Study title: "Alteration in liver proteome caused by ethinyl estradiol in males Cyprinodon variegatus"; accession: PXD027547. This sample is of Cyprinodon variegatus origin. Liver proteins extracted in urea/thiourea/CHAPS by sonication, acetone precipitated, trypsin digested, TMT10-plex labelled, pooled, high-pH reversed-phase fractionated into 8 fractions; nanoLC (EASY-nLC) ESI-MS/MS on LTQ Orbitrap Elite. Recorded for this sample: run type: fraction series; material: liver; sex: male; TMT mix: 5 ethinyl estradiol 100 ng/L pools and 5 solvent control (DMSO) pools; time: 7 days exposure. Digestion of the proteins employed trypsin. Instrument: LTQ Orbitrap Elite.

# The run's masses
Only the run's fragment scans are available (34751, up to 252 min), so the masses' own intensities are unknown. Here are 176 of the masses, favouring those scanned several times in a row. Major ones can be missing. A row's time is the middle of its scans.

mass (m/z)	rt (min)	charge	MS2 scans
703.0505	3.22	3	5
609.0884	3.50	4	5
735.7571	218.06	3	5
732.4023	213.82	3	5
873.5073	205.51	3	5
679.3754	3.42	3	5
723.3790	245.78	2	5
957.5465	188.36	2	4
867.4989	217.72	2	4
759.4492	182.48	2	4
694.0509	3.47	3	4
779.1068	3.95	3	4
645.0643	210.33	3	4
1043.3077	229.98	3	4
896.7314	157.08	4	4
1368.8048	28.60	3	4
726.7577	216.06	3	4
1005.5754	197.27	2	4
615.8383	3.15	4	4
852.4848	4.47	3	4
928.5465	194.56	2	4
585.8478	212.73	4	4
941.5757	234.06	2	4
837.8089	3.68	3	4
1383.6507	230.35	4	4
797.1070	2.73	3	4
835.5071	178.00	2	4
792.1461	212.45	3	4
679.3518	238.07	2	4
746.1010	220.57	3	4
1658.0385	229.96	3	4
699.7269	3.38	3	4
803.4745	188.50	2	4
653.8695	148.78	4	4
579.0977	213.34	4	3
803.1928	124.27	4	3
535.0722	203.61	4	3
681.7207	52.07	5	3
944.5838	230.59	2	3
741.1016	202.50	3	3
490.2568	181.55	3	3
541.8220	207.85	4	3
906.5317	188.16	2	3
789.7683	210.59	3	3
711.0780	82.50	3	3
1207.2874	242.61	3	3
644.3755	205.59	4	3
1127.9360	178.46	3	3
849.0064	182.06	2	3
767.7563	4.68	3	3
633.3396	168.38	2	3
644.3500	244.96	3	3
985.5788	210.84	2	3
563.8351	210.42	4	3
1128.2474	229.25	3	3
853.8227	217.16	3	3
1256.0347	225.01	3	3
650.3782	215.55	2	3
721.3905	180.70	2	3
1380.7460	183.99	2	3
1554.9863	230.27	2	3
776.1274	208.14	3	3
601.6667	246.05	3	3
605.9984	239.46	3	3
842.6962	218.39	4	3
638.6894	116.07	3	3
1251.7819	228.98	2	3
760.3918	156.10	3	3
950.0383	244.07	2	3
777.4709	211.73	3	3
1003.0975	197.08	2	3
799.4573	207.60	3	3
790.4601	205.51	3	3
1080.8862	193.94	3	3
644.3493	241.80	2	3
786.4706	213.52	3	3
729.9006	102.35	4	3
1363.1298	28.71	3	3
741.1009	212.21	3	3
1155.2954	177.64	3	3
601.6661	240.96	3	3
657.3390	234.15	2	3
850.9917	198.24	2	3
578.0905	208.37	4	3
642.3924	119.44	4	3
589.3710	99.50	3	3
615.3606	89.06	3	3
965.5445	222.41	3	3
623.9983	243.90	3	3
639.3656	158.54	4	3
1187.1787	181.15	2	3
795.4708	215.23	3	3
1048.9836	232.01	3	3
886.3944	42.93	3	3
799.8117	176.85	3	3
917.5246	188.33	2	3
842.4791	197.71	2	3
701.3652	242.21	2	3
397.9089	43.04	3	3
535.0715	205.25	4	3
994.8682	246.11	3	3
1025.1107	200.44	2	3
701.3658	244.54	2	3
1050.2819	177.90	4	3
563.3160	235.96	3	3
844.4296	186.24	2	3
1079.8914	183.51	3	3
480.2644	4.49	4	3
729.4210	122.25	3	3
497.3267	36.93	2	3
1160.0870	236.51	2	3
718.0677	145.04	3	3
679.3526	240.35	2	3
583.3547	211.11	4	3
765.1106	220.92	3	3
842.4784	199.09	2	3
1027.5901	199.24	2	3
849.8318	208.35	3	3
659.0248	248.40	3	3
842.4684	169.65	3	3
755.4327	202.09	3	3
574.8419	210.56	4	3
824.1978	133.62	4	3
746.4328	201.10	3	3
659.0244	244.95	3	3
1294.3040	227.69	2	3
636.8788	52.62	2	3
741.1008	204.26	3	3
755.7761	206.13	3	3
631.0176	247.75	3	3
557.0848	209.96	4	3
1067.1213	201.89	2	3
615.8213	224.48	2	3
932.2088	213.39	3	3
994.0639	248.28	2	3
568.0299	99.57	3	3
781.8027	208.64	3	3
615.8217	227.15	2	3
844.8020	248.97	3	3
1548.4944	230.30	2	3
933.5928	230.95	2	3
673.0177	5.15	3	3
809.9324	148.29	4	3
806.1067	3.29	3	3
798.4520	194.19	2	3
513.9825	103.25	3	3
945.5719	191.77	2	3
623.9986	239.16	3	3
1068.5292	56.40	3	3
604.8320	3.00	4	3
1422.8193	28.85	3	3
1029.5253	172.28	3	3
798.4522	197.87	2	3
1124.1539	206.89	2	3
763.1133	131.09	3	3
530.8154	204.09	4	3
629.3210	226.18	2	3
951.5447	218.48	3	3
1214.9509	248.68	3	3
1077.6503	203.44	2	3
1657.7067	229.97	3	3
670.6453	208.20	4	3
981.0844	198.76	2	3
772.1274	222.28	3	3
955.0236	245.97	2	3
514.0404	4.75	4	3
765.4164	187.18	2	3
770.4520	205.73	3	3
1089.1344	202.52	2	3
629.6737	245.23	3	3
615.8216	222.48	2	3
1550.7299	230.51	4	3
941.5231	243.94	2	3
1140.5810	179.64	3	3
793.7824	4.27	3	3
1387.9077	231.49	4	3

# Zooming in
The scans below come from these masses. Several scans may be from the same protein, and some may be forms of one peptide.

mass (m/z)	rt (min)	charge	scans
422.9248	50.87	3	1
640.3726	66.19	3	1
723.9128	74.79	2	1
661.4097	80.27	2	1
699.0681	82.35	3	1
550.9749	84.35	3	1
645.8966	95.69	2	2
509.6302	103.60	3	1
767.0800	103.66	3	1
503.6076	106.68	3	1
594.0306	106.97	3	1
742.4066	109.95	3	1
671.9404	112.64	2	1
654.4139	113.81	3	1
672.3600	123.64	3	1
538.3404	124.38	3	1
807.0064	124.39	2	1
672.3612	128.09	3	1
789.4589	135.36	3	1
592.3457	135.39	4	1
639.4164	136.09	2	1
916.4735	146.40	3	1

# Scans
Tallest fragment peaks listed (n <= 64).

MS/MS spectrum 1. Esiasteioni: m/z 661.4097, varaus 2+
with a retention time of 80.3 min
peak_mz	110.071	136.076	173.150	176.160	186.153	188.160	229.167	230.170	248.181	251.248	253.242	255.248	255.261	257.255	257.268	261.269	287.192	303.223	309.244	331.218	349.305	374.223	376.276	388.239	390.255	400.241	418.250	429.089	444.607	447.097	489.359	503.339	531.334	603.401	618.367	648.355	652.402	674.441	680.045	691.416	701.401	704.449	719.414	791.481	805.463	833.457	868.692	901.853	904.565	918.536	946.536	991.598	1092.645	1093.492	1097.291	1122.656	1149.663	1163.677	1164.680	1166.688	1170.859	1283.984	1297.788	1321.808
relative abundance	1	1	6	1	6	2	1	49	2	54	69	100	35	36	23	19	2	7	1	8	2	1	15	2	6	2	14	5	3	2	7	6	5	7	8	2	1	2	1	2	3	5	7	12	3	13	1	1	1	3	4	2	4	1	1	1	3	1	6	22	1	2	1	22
Shortlist:
  (tmt)-TSISTNIK(tmt) (prob. 0.99)
Source protein: 5-oxoprolinase, ATP-hydrolysing (A0A3Q2DXQ3)
Peaks accounted for:
  376.276 y1
  489.359 y2
  603.401 y3
  704.449 y4
  791.481 y5
  904.565 y6
  991.598 y7
  331.218 b1
  418.250 b2
  531.334 b3
  618.367 b4
  719.414 b5
  833.457 b6
  946.536 b7
  400.241 b2-H2O
  701.401 b5-H2O
  303.223 a1
  390.255 a2
  503.339 a3
  691.416 a5
  805.463 a6
  652.402 p-H2O²⁺
  1321.808 p
  230.170 whole tag

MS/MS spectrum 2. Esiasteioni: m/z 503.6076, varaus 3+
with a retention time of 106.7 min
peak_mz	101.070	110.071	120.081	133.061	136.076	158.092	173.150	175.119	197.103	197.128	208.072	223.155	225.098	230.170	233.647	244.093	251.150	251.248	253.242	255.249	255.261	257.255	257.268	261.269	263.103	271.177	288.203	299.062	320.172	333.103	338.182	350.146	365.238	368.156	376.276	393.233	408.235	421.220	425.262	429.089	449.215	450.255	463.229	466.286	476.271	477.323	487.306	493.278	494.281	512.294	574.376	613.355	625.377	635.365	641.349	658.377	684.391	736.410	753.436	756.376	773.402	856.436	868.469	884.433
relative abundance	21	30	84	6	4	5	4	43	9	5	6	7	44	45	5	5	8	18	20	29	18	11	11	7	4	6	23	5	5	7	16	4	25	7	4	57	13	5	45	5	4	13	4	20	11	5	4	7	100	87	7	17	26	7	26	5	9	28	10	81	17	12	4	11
Shortlist:
  (tmt)-YTFDQLSHLR (prob. 0.99)
Source protein: Aldehyde dehydrogenase (A0A3Q2E4Q9)
Peaks accounted for:
  175.119 y1
  288.203 y2
  425.262 y3
  512.294 y4
  625.377 y5
  753.436 y6
  868.469 y7
  393.233 b1
  494.281 b2
  641.349 b3
  756.376 b4
  884.433 b5
  158.092 y1-NH3
  271.177 y2-NH3
  408.235 y3-NH3
  736.410 y6-NH3
  476.271 b2-H2O
  365.238 a1
  466.286 a2
  613.355 a3
  856.436 a5
  197.103 internal-SH-CO
  223.155 internal-HL-CO
  225.098 internal-SH
  244.093 internal-DQ
  251.150 internal-HL
  263.103 internal-FD
  320.172 internal-LSH-H2O
  338.182 internal-LSH
  101.070 Q immonium
  110.071 H immonium
  120.081 F immonium
  136.076 Y immonium
  230.170 whole tag

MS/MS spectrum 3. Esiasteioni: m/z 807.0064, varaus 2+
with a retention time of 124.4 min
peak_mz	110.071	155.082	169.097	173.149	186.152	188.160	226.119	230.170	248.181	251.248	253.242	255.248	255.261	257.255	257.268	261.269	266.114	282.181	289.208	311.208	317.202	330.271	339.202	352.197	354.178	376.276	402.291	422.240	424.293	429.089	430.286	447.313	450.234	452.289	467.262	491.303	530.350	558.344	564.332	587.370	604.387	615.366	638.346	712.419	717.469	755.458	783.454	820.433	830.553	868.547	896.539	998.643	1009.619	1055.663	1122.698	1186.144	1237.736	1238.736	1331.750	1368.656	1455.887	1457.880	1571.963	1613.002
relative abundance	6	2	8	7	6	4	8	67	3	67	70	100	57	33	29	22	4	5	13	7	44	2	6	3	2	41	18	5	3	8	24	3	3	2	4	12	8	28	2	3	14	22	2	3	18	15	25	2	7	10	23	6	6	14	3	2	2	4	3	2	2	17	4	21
Shortlist:
  (tmt)-SIQGPAIIIDK(tmt) (prob. 0.99)
Source protein: 5-oxoprolinase, ATP-hydrolysing (A0A3Q2DXQ3)
Peaks accounted for:
  376.276 y1
  491.303 y2
  604.387 y3
  717.469 y4
  830.553 y5
  998.643 y7
  1055.663 y8
  317.202 b1
  430.286 b2
  558.344 b3
  615.366 b4
  712.419 b5
  783.454 b6
  896.539 b7
  1009.619 b8
  1122.698 b9
  1237.736 b10
  289.208 a1
  402.291 a2
  530.350 a3
  587.370 a4
  755.458 a6
  868.547 a7
  1613.002 p
  226.119 internal-GPA
  282.181 internal-PAI
  339.202 internal-GPAI
  354.178 internal-QGPA
  230.170 whole tag

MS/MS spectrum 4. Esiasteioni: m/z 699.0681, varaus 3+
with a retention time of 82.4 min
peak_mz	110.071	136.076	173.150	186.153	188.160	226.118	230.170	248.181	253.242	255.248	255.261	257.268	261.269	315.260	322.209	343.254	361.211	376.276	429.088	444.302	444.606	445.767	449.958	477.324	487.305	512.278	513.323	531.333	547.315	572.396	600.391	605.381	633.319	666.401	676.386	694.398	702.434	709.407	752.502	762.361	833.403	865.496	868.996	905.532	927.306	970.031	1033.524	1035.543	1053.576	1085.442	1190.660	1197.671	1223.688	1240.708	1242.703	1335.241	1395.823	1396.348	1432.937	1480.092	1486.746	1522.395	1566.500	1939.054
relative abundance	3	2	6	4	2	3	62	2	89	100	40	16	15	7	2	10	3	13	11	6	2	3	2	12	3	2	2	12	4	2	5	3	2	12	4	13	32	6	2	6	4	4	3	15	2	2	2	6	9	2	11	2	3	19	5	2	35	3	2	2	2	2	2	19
Shortlist:
  (tmt)-MGNTEAK(tmt)PVTMTK(tmt) (prob. 0.90)
Source protein: 5-oxoprolinase, ATP-hydrolysing (A0A3Q2DXQ3)
Peaks accounted for:
  376.276 y1
  477.324 y2
  709.407 y4
  905.532 y6
  361.211 b1
  633.319 b4
  762.361 b5
  833.403 b6
  1190.660 b7
  230.170 whole tag

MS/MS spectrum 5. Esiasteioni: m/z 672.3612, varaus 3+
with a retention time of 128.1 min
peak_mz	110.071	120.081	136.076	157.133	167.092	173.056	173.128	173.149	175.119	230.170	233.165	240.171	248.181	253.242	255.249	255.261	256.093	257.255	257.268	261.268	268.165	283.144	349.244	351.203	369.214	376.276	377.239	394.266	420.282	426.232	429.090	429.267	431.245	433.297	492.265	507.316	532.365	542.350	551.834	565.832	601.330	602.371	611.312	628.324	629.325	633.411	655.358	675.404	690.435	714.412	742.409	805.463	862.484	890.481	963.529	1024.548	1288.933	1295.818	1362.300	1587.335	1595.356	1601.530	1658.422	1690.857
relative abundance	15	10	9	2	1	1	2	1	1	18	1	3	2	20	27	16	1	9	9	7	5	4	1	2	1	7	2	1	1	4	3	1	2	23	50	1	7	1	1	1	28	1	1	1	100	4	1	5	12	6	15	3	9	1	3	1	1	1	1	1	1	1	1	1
Shortlist:
  (tmt)-FDHIFYTGN(deam)GTVGK(tmt) (prob. 0.99)
Source protein: Aldehyde dehydrogenase (A0A3Q2E4Q9)
Peaks accounted for:
  376.276 y1
  433.297 y2
  532.365 y3
  633.411 y4
  690.435 y5
  805.463 y6
  862.484 y7
  963.529 y8
  377.239 b1
  492.265 b2
  629.325 b3
  742.409 b4
  628.324 y10-H2O²⁺
  611.312 b3-H2O
  349.244 a1
  601.330 a3
  714.412 a4
  173.056 internal-GN(deam)
  110.071 H immonium
  120.081 F immonium
  136.076 Y immonium
  230.170 whole tag

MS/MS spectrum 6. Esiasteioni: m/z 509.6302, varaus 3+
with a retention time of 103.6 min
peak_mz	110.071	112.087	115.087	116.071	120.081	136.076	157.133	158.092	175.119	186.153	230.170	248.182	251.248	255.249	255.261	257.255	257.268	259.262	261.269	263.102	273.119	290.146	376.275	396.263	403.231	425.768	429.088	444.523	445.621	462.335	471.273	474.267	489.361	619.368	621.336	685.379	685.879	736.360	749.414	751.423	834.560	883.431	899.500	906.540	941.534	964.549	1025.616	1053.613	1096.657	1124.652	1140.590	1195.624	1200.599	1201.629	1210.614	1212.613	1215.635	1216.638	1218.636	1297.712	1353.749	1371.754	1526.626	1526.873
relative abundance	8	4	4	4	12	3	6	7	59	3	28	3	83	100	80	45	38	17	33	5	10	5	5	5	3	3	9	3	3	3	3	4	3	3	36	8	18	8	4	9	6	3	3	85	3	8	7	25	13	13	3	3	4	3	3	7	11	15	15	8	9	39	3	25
Shortlist:
  (tmt)-GK(tmt)FDFAIDR (prob. 0.99)
Source protein: 5-oxoprolinase, ATP-hydrolysing (A0A3Q2DXQ3)
Peaks accounted for:
  175.119 y1
  290.146 y2
  403.231 y3
  474.267 y4
  621.336 y5
  736.360 y6
  883.431 y7
  396.263 b3²⁺
  906.540 b4
  1053.613 b5
  1124.652 b6
  619.368 b7²⁺
  158.092 y1-NH3
  273.119 y2-NH3
  1025.616 a5
  1096.657 a6
  1526.873 p
  112.087 R-NH3 immonium
  120.081 F immonium
  230.170 whole tag

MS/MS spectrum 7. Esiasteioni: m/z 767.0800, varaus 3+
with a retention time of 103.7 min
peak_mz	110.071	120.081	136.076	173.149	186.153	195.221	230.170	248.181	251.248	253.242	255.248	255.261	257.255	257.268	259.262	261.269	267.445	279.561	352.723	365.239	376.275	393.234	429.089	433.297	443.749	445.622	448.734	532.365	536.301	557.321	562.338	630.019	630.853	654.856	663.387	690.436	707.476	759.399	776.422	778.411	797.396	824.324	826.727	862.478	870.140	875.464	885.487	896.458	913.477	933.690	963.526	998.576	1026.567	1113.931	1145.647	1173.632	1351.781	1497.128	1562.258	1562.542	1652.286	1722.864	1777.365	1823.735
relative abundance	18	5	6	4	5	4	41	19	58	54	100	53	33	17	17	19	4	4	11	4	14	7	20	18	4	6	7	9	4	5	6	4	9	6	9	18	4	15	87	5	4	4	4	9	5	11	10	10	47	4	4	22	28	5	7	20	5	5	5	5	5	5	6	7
Against scan 5, this peptide measures about 284.16 Da heavier. Recurring here: that scan's y1, y2, y3, y5, y7 and y8. Shifted by that mass: scan 5's b2 to 776.422 (b4 here), b3 to 913.477 (b5 here), b4 to 1026.567 (b6 here).
Shortlist:
  (tmt)-QRFDHIFYTGN(deam)GTVGK(tmt) (prob. 0.98)
Source protein: Aldehyde dehydrogenase (A0A3Q2E4Q9)
Peaks accounted for:
  376.275 y1
  433.297 y2
  532.365 y3
  690.436 y5
  862.478 y7
  963.526 y8
  776.422 b4
  913.477 b5
  1026.567 b6
  1173.632 b7
  759.399 b4-NH3
  896.458 b5-NH3
  448.734 b5-NH3²⁺
  885.487 a5
  998.576 a6
  110.071 H immonium
  120.081 F immonium
  136.076 Y immonium
  230.170 whole tag

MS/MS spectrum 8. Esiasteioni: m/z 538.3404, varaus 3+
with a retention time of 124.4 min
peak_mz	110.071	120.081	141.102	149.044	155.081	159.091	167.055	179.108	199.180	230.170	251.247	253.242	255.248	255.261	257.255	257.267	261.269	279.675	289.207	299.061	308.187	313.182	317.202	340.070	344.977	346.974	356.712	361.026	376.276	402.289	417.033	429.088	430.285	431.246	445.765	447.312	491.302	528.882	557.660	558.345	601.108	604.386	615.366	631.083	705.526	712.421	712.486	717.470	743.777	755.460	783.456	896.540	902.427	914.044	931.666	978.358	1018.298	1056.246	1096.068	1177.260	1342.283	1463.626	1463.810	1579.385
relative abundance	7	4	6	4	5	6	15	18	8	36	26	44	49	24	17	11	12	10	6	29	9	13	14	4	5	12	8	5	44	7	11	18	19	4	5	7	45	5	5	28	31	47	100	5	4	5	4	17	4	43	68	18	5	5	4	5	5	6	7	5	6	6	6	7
Same neutral mass as scan 3, in a different charge state and at about the same time. Shared peaks include scan 3's b4, b5, b6, b7, y1, y2, y3 and y4.
Shortlist:
  (tmt)-SIQGPAIIIDK(tmt) (prob. 0.99)
Source protein: 5-oxoprolinase, ATP-hydrolysing (A0A3Q2DXQ3)
Peaks accounted for:
  376.276 y1
  491.302 y2
  604.386 y3
  717.470 y4
  317.202 b1
  430.285 b2
  558.345 b3
  615.366 b4
  712.421 b5
  783.456 b6
  896.540 b7
  289.207 a1
  402.289 a2
  755.460 a6
  155.081 internal-GP
  230.170 whole tag

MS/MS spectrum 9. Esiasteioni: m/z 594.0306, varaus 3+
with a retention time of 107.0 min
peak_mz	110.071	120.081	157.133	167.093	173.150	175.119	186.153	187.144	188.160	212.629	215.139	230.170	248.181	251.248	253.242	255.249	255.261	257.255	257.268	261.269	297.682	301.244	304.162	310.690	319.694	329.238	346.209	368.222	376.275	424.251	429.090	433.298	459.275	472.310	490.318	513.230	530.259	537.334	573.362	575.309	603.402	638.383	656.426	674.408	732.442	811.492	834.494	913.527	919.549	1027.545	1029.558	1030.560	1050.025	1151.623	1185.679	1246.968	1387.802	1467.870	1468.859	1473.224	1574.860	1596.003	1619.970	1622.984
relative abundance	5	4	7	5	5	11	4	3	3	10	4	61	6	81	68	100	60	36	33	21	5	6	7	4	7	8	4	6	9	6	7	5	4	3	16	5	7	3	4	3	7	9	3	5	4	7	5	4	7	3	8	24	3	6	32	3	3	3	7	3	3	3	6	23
Shortlist:
  (tmt)-H(cam)LTPVTLELGGK(tmt) (prob. 0.40)
Source protein: Aldehyde dehydrogenase (A0A3Q2E4Q9), if the peptide is right
Peaks accounted for:
  376.275 y1
  433.298 y2
  490.318 y3
  603.402 y4
  732.442 y5
  424.251 b1
  212.629 b1²⁺
  537.334 b2
  638.383 b3
  319.694 b3²⁺
  368.222 b4²⁺
  834.494 b5
  472.310 y3-H2O
  310.690 b3-H2O²⁺
  459.275 b6-H2O²⁺
  110.071 H immonium
  230.170 whole tag

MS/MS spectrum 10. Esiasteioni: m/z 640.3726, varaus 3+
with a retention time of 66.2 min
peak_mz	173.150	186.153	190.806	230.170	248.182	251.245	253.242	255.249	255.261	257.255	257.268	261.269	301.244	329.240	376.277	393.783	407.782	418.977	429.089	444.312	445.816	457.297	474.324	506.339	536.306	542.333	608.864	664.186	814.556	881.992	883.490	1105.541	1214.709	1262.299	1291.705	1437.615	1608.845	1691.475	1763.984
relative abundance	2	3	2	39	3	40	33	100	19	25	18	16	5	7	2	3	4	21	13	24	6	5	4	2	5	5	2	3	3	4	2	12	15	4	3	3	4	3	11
Shortlist:
  (tmt)-VQK(tmt)PGDSNVC(cam)K(tmt) (prob. 0.90)
Source protein: Nicotinate-nucleotide pyrophosphorylase [carboxylating] (A0A3Q2CLD9)
Peaks accounted for:
  376.277 y1
  536.306 y2
  329.240 b1
  457.297 b2
  814.556 b3
  407.782 b3²⁺
  542.333 b6²⁺
  301.244 a1
  230.170 whole tag

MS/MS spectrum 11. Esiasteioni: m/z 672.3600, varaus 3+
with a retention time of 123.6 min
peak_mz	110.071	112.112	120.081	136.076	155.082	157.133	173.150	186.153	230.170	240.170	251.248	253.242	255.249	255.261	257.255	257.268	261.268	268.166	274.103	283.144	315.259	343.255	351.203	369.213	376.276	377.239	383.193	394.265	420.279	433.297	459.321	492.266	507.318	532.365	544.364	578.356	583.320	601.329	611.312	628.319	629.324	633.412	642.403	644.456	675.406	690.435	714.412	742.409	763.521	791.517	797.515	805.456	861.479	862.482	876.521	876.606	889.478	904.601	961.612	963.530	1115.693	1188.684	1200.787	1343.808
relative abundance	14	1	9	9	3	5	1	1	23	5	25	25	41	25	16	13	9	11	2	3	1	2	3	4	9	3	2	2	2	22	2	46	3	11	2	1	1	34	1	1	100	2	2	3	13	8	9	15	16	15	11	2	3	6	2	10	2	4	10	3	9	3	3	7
The same precursor as scan 5, but 4 min earlier. Recurring here: that scan's y1, y2, y3, y4, y5, y6, y7 and y8.
Shortlist:
  (tmt)-FDHIFYTGN(deam)GTVGK(tmt) (prob. 0.99)
Source protein: Aldehyde dehydrogenase (A0A3Q2E4Q9)
Peaks accounted for:
  376.276 y1
  433.297 y2
  532.365 y3
  633.412 y4
  690.435 y5
  805.456 y6
  862.482 y7
  963.530 y8
  377.239 b1
  492.266 b2
  629.324 b3
  742.409 b4
  889.478 b5
  611.312 b3-H2O
  601.329 a3
  714.412 a4
  861.479 a5
  274.103 internal-TGN(deam)
  110.071 H immonium
  120.081 F immonium
  136.076 Y immonium
  230.170 whole tag

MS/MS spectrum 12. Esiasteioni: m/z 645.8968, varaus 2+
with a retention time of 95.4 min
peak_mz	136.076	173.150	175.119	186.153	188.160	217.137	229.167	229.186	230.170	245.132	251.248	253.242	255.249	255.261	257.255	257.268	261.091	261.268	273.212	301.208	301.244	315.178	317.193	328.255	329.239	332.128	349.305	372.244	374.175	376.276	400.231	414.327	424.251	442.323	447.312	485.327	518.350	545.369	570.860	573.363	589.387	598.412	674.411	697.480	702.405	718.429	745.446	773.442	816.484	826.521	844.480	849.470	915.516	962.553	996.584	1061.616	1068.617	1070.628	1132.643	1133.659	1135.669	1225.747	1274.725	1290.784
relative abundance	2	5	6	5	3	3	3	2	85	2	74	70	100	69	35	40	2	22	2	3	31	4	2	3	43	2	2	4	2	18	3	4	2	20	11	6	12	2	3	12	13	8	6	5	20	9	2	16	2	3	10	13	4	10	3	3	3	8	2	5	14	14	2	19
Shortlist:
  (tmt)-VIMEAAAK(tmt) (prob. 0.99)
Source protein: Aldehyde dehydrogenase (A0A3Q2E4Q9)
Peaks accounted for:
  376.276 y1
  447.312 y2
  518.350 y3
  589.387 y4
  718.429 y5
  849.470 y6
  962.553 y7
  329.239 b1
  442.323 b2
  573.363 b3
  702.405 b4
  773.442 b5
  844.480 b6
  915.516 b7
  301.244 a1
  414.327 a2
  545.369 a3
  674.411 a4
  745.446 a5
  816.484 a6
  1290.784 p
  332.128 internal-MEA
  374.175 internal-IME
  230.170 whole tag

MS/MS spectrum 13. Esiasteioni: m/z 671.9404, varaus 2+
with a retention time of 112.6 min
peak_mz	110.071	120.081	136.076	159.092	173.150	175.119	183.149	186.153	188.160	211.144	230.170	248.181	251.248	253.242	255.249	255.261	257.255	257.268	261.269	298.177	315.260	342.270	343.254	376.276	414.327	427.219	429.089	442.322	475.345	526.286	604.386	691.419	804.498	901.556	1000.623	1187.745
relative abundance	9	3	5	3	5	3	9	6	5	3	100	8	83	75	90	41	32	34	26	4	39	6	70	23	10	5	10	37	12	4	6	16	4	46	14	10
Shortlist:
  (tmt)-IVPISEVK(tmt) (prob. 0.99)
Source protein: Chitobiosyldiphosphodolichol beta-mannosyltransferase (A0A3Q2CF49)
Peaks accounted for:
  376.276 y1
  475.345 y2
  604.386 y3
  691.419 y4
  804.498 y5
  901.556 y6
  1000.623 y7
  343.254 b1
  442.322 b2
  315.260 a1
  414.327 a2
  298.177 internal-PIS
  427.219 internal-PISE
  526.286 internal-PISEV
  230.170 whole tag

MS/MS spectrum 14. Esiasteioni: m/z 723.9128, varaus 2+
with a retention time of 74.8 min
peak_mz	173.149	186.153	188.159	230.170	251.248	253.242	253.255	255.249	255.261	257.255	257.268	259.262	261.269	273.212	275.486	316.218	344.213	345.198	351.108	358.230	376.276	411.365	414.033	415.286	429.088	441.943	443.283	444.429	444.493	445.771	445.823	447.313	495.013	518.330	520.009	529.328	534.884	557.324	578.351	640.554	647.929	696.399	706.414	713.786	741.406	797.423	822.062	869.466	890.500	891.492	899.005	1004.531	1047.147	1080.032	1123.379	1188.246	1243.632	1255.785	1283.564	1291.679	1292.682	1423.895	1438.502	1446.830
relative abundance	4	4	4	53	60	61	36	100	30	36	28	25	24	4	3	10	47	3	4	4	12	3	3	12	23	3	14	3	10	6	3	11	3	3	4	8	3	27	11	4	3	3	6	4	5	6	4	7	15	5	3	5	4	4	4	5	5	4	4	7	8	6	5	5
Shortlist:
  (tmt)-NVNPSQMAK(tmt) (prob. 0.99)
Source protein: Signal recognition particle 54 kDa protein (A0A3Q2CSJ9)
Peaks accounted for:
  376.276 y1
  447.313 y2
  578.351 y3
  706.414 y4
  890.500 y6
  1004.531 y7
  344.213 b1
  443.283 b2
  557.324 b3
  741.406 b5
  869.466 b6
  345.198 y4-NH3²⁺
  316.218 a1
  415.286 a2
  529.328 a3
  230.170 whole tag

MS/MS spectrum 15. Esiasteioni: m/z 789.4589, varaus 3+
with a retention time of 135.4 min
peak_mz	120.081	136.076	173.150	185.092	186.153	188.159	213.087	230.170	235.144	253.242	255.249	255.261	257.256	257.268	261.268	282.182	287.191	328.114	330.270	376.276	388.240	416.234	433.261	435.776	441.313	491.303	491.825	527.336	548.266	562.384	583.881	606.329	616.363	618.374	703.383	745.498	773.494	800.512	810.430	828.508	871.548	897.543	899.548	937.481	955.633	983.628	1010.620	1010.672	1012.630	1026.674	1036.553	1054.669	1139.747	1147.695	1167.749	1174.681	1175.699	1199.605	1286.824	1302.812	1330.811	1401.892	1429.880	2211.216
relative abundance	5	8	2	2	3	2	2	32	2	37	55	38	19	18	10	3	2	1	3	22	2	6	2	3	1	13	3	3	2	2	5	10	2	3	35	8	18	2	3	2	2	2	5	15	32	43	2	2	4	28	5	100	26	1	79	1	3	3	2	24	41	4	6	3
Shortlist:
  (tmt)-GEK(tmt)PLALYVFSPDDK(tmt) (prob. 0.99)
Source protein: Aldehyde dehydrogenase (A0A3Q2E4Q9)
Peaks accounted for:
  376.276 y1
  491.303 y2
  606.329 y3
  703.383 y4
  937.481 y6
  1036.553 y7
  1199.605 y8
  287.191 b1
  416.234 b2
  773.494 b3
  435.776 b4²⁺
  983.628 b5
  1054.669 b6
  1167.749 b7
  1330.811 b8
  1429.880 b9
  388.240 a2
  745.498 a3
  955.633 a5
  1026.674 a6
  1139.747 a7
  1302.812 a8
  1401.892 a9
  185.092 internal-SP
  213.087 internal-PD
  282.182 internal-PLA
  328.114 internal-PDD
  120.081 F immonium
  136.076 Y immonium
  230.170 whole tag

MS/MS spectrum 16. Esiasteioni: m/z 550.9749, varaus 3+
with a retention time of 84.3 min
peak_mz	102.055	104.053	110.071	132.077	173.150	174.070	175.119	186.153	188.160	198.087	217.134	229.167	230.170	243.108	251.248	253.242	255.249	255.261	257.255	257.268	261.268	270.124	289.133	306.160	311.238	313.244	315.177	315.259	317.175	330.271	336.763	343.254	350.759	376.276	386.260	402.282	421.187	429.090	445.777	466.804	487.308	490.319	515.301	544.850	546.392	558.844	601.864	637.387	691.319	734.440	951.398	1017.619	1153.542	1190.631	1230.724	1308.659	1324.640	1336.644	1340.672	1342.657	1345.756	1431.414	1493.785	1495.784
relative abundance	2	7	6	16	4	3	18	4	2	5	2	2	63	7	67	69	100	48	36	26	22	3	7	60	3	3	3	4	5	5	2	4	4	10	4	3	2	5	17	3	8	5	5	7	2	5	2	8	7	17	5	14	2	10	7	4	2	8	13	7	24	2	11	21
Shortlist:
  (tmt)-LK(tmt)MEGVNDMR (prob. 0.99)
Source protein: Aldehyde dehydrogenase (A0A3Q2E4Q9)
Peaks accounted for:
  175.119 y1
  306.160 y2
  421.187 y3
  691.319 y6
  951.398 y8
  1308.659 y9
  343.254 b1
  350.759 b2²⁺
  1017.619 b5
  558.844 b6²⁺
  1230.724 b7
  1345.756 b8
  289.133 y2-NH3
  315.259 a1
  102.055 E immonium
  104.053 M immonium
  230.170 whole tag

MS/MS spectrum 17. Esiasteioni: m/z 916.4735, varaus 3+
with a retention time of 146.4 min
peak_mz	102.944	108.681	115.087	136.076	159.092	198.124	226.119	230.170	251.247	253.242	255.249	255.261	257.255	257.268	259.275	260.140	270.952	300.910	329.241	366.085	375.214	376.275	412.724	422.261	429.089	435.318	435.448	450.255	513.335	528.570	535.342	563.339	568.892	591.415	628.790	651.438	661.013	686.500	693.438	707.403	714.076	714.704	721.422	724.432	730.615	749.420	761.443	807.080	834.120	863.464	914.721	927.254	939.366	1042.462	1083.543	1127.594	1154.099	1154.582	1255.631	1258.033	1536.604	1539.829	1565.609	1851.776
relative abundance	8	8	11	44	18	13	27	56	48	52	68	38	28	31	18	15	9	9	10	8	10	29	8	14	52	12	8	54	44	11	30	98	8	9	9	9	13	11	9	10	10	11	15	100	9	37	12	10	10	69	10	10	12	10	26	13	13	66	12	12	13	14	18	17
Shortlist:
  (tmt)-GYIWNYGALPQTWEDPNHK(tmt) (prob. 0.50)
  (tmt)-GYIWNYGAIPQTWEDPNHK(tmt) (prob. 0.50)
Source protein: inorganic diphosphatase (A0A3Q2DGP2)
Fragments explained for the leading candidate:
  376.275 y1
  513.335 y2
  724.432 y4
  1255.631 y8
  450.255 b2
  563.339 b3
  749.420 b4
  863.464 b5
  1083.543 b7
  1154.582 b8
  707.403 y4-NH3
  422.261 a2
  535.342 a3
  721.422 a4
  198.124 internal-PQ-CO
  226.119 internal-PQ
  136.076 Y immonium
  159.092 W immonium
  230.170 whole tag

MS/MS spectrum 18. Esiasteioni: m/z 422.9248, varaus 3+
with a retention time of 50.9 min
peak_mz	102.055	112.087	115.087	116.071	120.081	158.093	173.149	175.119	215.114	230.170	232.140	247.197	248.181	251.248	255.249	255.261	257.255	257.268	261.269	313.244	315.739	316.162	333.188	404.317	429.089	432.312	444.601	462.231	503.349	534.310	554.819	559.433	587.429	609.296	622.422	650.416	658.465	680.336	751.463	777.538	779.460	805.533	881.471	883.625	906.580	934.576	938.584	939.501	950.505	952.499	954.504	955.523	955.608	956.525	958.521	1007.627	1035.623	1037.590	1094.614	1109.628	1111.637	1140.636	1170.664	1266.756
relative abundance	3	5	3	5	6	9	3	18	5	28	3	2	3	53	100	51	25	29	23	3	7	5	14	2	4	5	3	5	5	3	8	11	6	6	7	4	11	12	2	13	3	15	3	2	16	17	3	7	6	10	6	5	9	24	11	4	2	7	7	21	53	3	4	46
Shortlist:
  (tmt)-K(tmt)AFETGR (prob. 0.99)
Source protein: Aldehyde dehydrogenase (A0A3Q2E4Q9)
Peaks accounted for:
  175.119 y1
  232.140 y2
  333.188 y3
  462.231 y4
  609.296 y5
  680.336 y6
  587.429 b1
  658.465 b2
  805.533 b3
  934.576 b4
  1035.623 b5
  158.093 y1-NH3
  215.114 y2-NH3
  316.162 y3-NH3
  559.433 a1
  777.538 a3
  906.580 a4
  1007.627 a5
  1266.756 p
  102.055 E immonium
  112.087 R-NH3 immonium
  120.081 F immonium
  230.170 whole tag

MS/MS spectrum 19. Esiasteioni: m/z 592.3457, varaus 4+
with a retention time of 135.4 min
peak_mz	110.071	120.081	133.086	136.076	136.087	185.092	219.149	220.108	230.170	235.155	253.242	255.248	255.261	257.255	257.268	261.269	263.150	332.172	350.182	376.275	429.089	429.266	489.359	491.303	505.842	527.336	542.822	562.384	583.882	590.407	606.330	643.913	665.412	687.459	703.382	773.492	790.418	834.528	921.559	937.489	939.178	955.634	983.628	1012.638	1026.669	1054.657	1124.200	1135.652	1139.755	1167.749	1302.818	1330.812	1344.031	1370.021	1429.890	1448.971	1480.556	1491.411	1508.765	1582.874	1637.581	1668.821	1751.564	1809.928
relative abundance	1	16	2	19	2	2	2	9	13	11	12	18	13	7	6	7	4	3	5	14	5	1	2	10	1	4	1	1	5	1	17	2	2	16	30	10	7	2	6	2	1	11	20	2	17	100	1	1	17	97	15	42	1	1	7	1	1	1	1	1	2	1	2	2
The same neutral mass as scan 15, at another charge and at about the same time. Recurring here: scan 15's b7, b8, b9, y1, y2, y3, y4 and y6.
Shortlist:
  (tmt)-GEK(tmt)PLALYVFSPDDK(tmt) (prob. 0.99)
Source protein: Aldehyde dehydrogenase (A0A3Q2E4Q9)
Peaks accounted for:
  376.275 y1
  491.303 y2
  606.330 y3
  703.382 y4
  790.418 y5
  937.489 y6
  773.492 b3
  983.628 b5
  1054.657 b6
  1167.749 b7
  1330.812 b8
  1429.890 b9
  955.634 a5
  1026.669 a6
  1139.755 a7
  1302.818 a8
  185.092 internal-SP
  120.081 F immonium
  136.076 Y immonium
  230.170 whole tag

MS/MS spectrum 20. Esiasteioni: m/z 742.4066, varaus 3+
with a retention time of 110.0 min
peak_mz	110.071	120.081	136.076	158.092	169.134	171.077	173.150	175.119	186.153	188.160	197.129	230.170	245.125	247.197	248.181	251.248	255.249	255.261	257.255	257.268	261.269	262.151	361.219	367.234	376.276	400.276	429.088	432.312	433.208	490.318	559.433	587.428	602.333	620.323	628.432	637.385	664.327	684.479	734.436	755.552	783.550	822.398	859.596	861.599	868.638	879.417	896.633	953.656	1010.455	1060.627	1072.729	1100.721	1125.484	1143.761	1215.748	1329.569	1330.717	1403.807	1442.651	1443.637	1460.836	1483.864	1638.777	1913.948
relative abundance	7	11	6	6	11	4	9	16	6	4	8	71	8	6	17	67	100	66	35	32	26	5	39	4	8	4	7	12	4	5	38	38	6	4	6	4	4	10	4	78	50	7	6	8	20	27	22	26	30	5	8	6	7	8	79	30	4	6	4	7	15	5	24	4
Shortlist:
  (tmt)-K(tmt)PVIGFDMGGTSTDVSR (prob. 0.99)
Source protein: 5-oxoprolinase, ATP-hydrolysing (A0A3Q2DXQ3)
Peaks accounted for:
  175.119 y1
  262.151 y2
  361.219 y3
  664.327 y6
  822.398 y8
  879.417 y9
  1010.455 y10
  1125.484 y11
  1329.569 y13
  1442.651 y14
  1638.777 y16
  587.428 b1
  684.479 b2
  783.550 b3
  896.633 b4
  953.656 b5
  1100.721 b6
  1215.748 b7
  1403.807 b9
  1460.836 b10
  158.092 y1-NH3
  245.125 y2-NH3
  559.433 a1
  755.552 a3
  868.638 a4
  1072.729 a6
  169.134 internal-PV-CO
  197.129 internal-PV
  367.234 internal-PVIG
  433.208 internal-IGFD
  120.081 F immonium
  230.170 whole tag

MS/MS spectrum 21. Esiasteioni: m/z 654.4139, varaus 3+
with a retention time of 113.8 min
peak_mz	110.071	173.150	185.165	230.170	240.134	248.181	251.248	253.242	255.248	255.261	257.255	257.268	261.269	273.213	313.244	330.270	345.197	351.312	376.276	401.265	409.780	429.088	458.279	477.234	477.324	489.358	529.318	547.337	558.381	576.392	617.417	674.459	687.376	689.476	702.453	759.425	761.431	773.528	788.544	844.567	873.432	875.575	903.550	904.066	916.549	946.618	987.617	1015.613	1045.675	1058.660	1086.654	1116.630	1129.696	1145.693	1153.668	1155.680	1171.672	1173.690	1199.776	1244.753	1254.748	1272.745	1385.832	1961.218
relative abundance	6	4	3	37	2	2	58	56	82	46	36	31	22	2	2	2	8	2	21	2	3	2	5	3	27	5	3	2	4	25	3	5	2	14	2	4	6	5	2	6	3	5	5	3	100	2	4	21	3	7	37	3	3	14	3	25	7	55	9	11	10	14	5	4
Shortlist:
  (tmt)-DK(tmt)VDVASVIVTK(tmt) (prob. 0.99)
Source protein: Signal recognition particle 54 kDa protein (A0A3Q2CSJ9)
Peaks accounted for:
  376.276 y1
  477.324 y2
  576.392 y3
  689.476 y4
  788.544 y5
  875.575 y6
  946.618 y7
  1045.675 y8
  345.197 b1
  702.453 b2
  401.265 b3²⁺
  916.549 b4
  1015.613 b5
  1086.654 b6
  1173.690 b7
  1272.745 b8
  1385.832 b9
  558.381 y3-H2O
  1155.680 b7-H2O
  1254.748 b8-H2O
  674.459 a2
  773.528 a3
  987.617 a5
  1058.660 a6
  1145.693 a7
  1244.753 a8
  1961.218 p
  230.170 whole tag

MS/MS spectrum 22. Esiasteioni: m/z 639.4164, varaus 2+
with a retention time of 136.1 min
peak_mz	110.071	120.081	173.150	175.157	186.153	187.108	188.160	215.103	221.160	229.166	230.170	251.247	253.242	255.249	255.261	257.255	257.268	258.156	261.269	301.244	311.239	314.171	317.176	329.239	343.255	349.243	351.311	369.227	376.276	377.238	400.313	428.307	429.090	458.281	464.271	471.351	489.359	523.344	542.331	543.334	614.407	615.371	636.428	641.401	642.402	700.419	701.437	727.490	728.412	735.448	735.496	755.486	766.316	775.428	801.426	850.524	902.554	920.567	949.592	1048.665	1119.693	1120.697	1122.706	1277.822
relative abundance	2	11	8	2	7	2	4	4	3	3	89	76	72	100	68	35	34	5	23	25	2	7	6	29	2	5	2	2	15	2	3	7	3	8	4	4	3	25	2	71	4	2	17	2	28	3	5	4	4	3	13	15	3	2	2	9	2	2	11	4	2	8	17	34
Shortlist:
  (tmt)-VVDVIFK(tmt) (prob. 0.99)
Source protein: 5-oxoprolinase, ATP-hydrolysing (A0A3Q2DXQ3)
Peaks accounted for:
  376.276 y1
  523.344 y2
  636.428 y3
  735.496 y4
  850.524 y5
  949.592 y6
  329.239 b1
  428.307 b2
  543.334 b3
  642.402 b4
  755.486 b5
  902.554 b6
  301.244 a1
  400.313 a2
  614.407 a4
  727.490 a5
  1277.822 p
  314.171 internal-VDV
  120.081 F immonium
  230.170 whole tag

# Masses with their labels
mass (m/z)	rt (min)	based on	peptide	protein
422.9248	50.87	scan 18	(tmt)-K(tmt)AFETGR	Aldehyde dehydrogenase (A0A3Q2E4Q9)
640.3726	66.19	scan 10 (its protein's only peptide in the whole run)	(tmt)-VQK(tmt)PGDSNVC(cam)K(tmt)	Nicotinate-nucleotide pyrophosphorylase [carboxylating] (A0A3Q2CLD9) (rests on one peptide)
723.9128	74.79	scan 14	(tmt)-NVNPSQMAK(tmt)	Signal recognition particle 54 kDa protein (A0A3Q2CSJ9)
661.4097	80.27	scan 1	(tmt)-TSISTNIK(tmt)	5-oxoprolinase, ATP-hydrolysing (A0A3Q2DXQ3)
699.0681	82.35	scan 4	(tmt)-MGNTEAK(tmt)PVTMTK(tmt)	5-oxoprolinase, ATP-hydrolysing (A0A3Q2DXQ3)
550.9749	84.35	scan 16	(tmt)-LK(tmt)MEGVNDMR	Aldehyde dehydrogenase (A0A3Q2E4Q9)
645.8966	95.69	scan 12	(tmt)-VIMEAAAK(tmt)	Aldehyde dehydrogenase (A0A3Q2E4Q9)
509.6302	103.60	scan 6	(tmt)-GK(tmt)FDFAIDR	5-oxoprolinase, ATP-hydrolysing (A0A3Q2DXQ3)
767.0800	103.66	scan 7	(tmt)-QRFDHIFYTGN(deam)GTVGK(tmt)	Aldehyde dehydrogenase (A0A3Q2E4Q9)
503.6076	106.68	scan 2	(tmt)-YTFDQLSHLR	Aldehyde dehydrogenase (A0A3Q2E4Q9)
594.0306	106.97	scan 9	(tmt)-H(cam)LTPVTLELGGK(tmt) (only a guess)	Aldehyde dehydrogenase (A0A3Q2E4Q9), if the peptide is right
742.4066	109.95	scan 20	(tmt)-K(tmt)PVIGFDMGGTSTDVSR	5-oxoprolinase, ATP-hydrolysing (A0A3Q2DXQ3)
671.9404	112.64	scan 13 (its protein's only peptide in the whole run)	(tmt)-IVPISEVK(tmt)	Chitobiosyldiphosphodolichol beta-mannosyltransferase (A0A3Q2CF49) (rests on one peptide)
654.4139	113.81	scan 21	(tmt)-DK(tmt)VDVASVIVTK(tmt)	Signal recognition particle 54 kDa protein (A0A3Q2CSJ9)
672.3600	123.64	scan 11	(tmt)-FDHIFYTGN(deam)GTVGK(tmt)	Aldehyde dehydrogenase (A0A3Q2E4Q9)
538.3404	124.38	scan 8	(tmt)-SIQGPAIIIDK(tmt)	5-oxoprolinase, ATP-hydrolysing (A0A3Q2DXQ3)
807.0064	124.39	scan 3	(tmt)-SIQGPAIIIDK(tmt)	5-oxoprolinase, ATP-hydrolysing (A0A3Q2DXQ3)
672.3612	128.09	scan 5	(tmt)-FDHIFYTGN(deam)GTVGK(tmt)	Aldehyde dehydrogenase (A0A3Q2E4Q9)
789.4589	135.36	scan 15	(tmt)-GEK(tmt)PLALYVFSPDDK(tmt)	Aldehyde dehydrogenase (A0A3Q2E4Q9)
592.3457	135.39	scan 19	(tmt)-GEK(tmt)PLALYVFSPDDK(tmt)	Aldehyde dehydrogenase (A0A3Q2E4Q9)
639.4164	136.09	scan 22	(tmt)-VVDVIFK(tmt)	5-oxoprolinase, ATP-hydrolysing (A0A3Q2DXQ3)
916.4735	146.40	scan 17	(tmt)-GYIWNYGALPQTWEDPNHK(tmt) (I or L uncertain)	inorganic diphosphatase (A0A3Q2DGP2)

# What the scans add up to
- Scans 1, 3, 4, 6, 8, 20 and 22: 6 peptides of 5-oxoprolinase, ATP-hydrolysing (A0A3Q2DXQ3). These scans cover residues 6-14, 313-329, 674-686, 709-719, 781-788 and 1107-1113 of its 1311 residues.
- Scans 2, 5, 7, 11, 12, 15, 16, 18 and 19: 7 peptides of Aldehyde dehydrogenase (A0A3Q2E4Q9). These scans cover residues 13-19, 179-202, 361-375, 420-429 and 436-445 of its 515 residues. Scan 9 may belong here too.
- Scans 14 and 21: 2 peptides of Signal recognition particle 54 kDa protein (A0A3Q2CSJ9). These scans cover residues 238-249 and 449-457 of its 504 residues.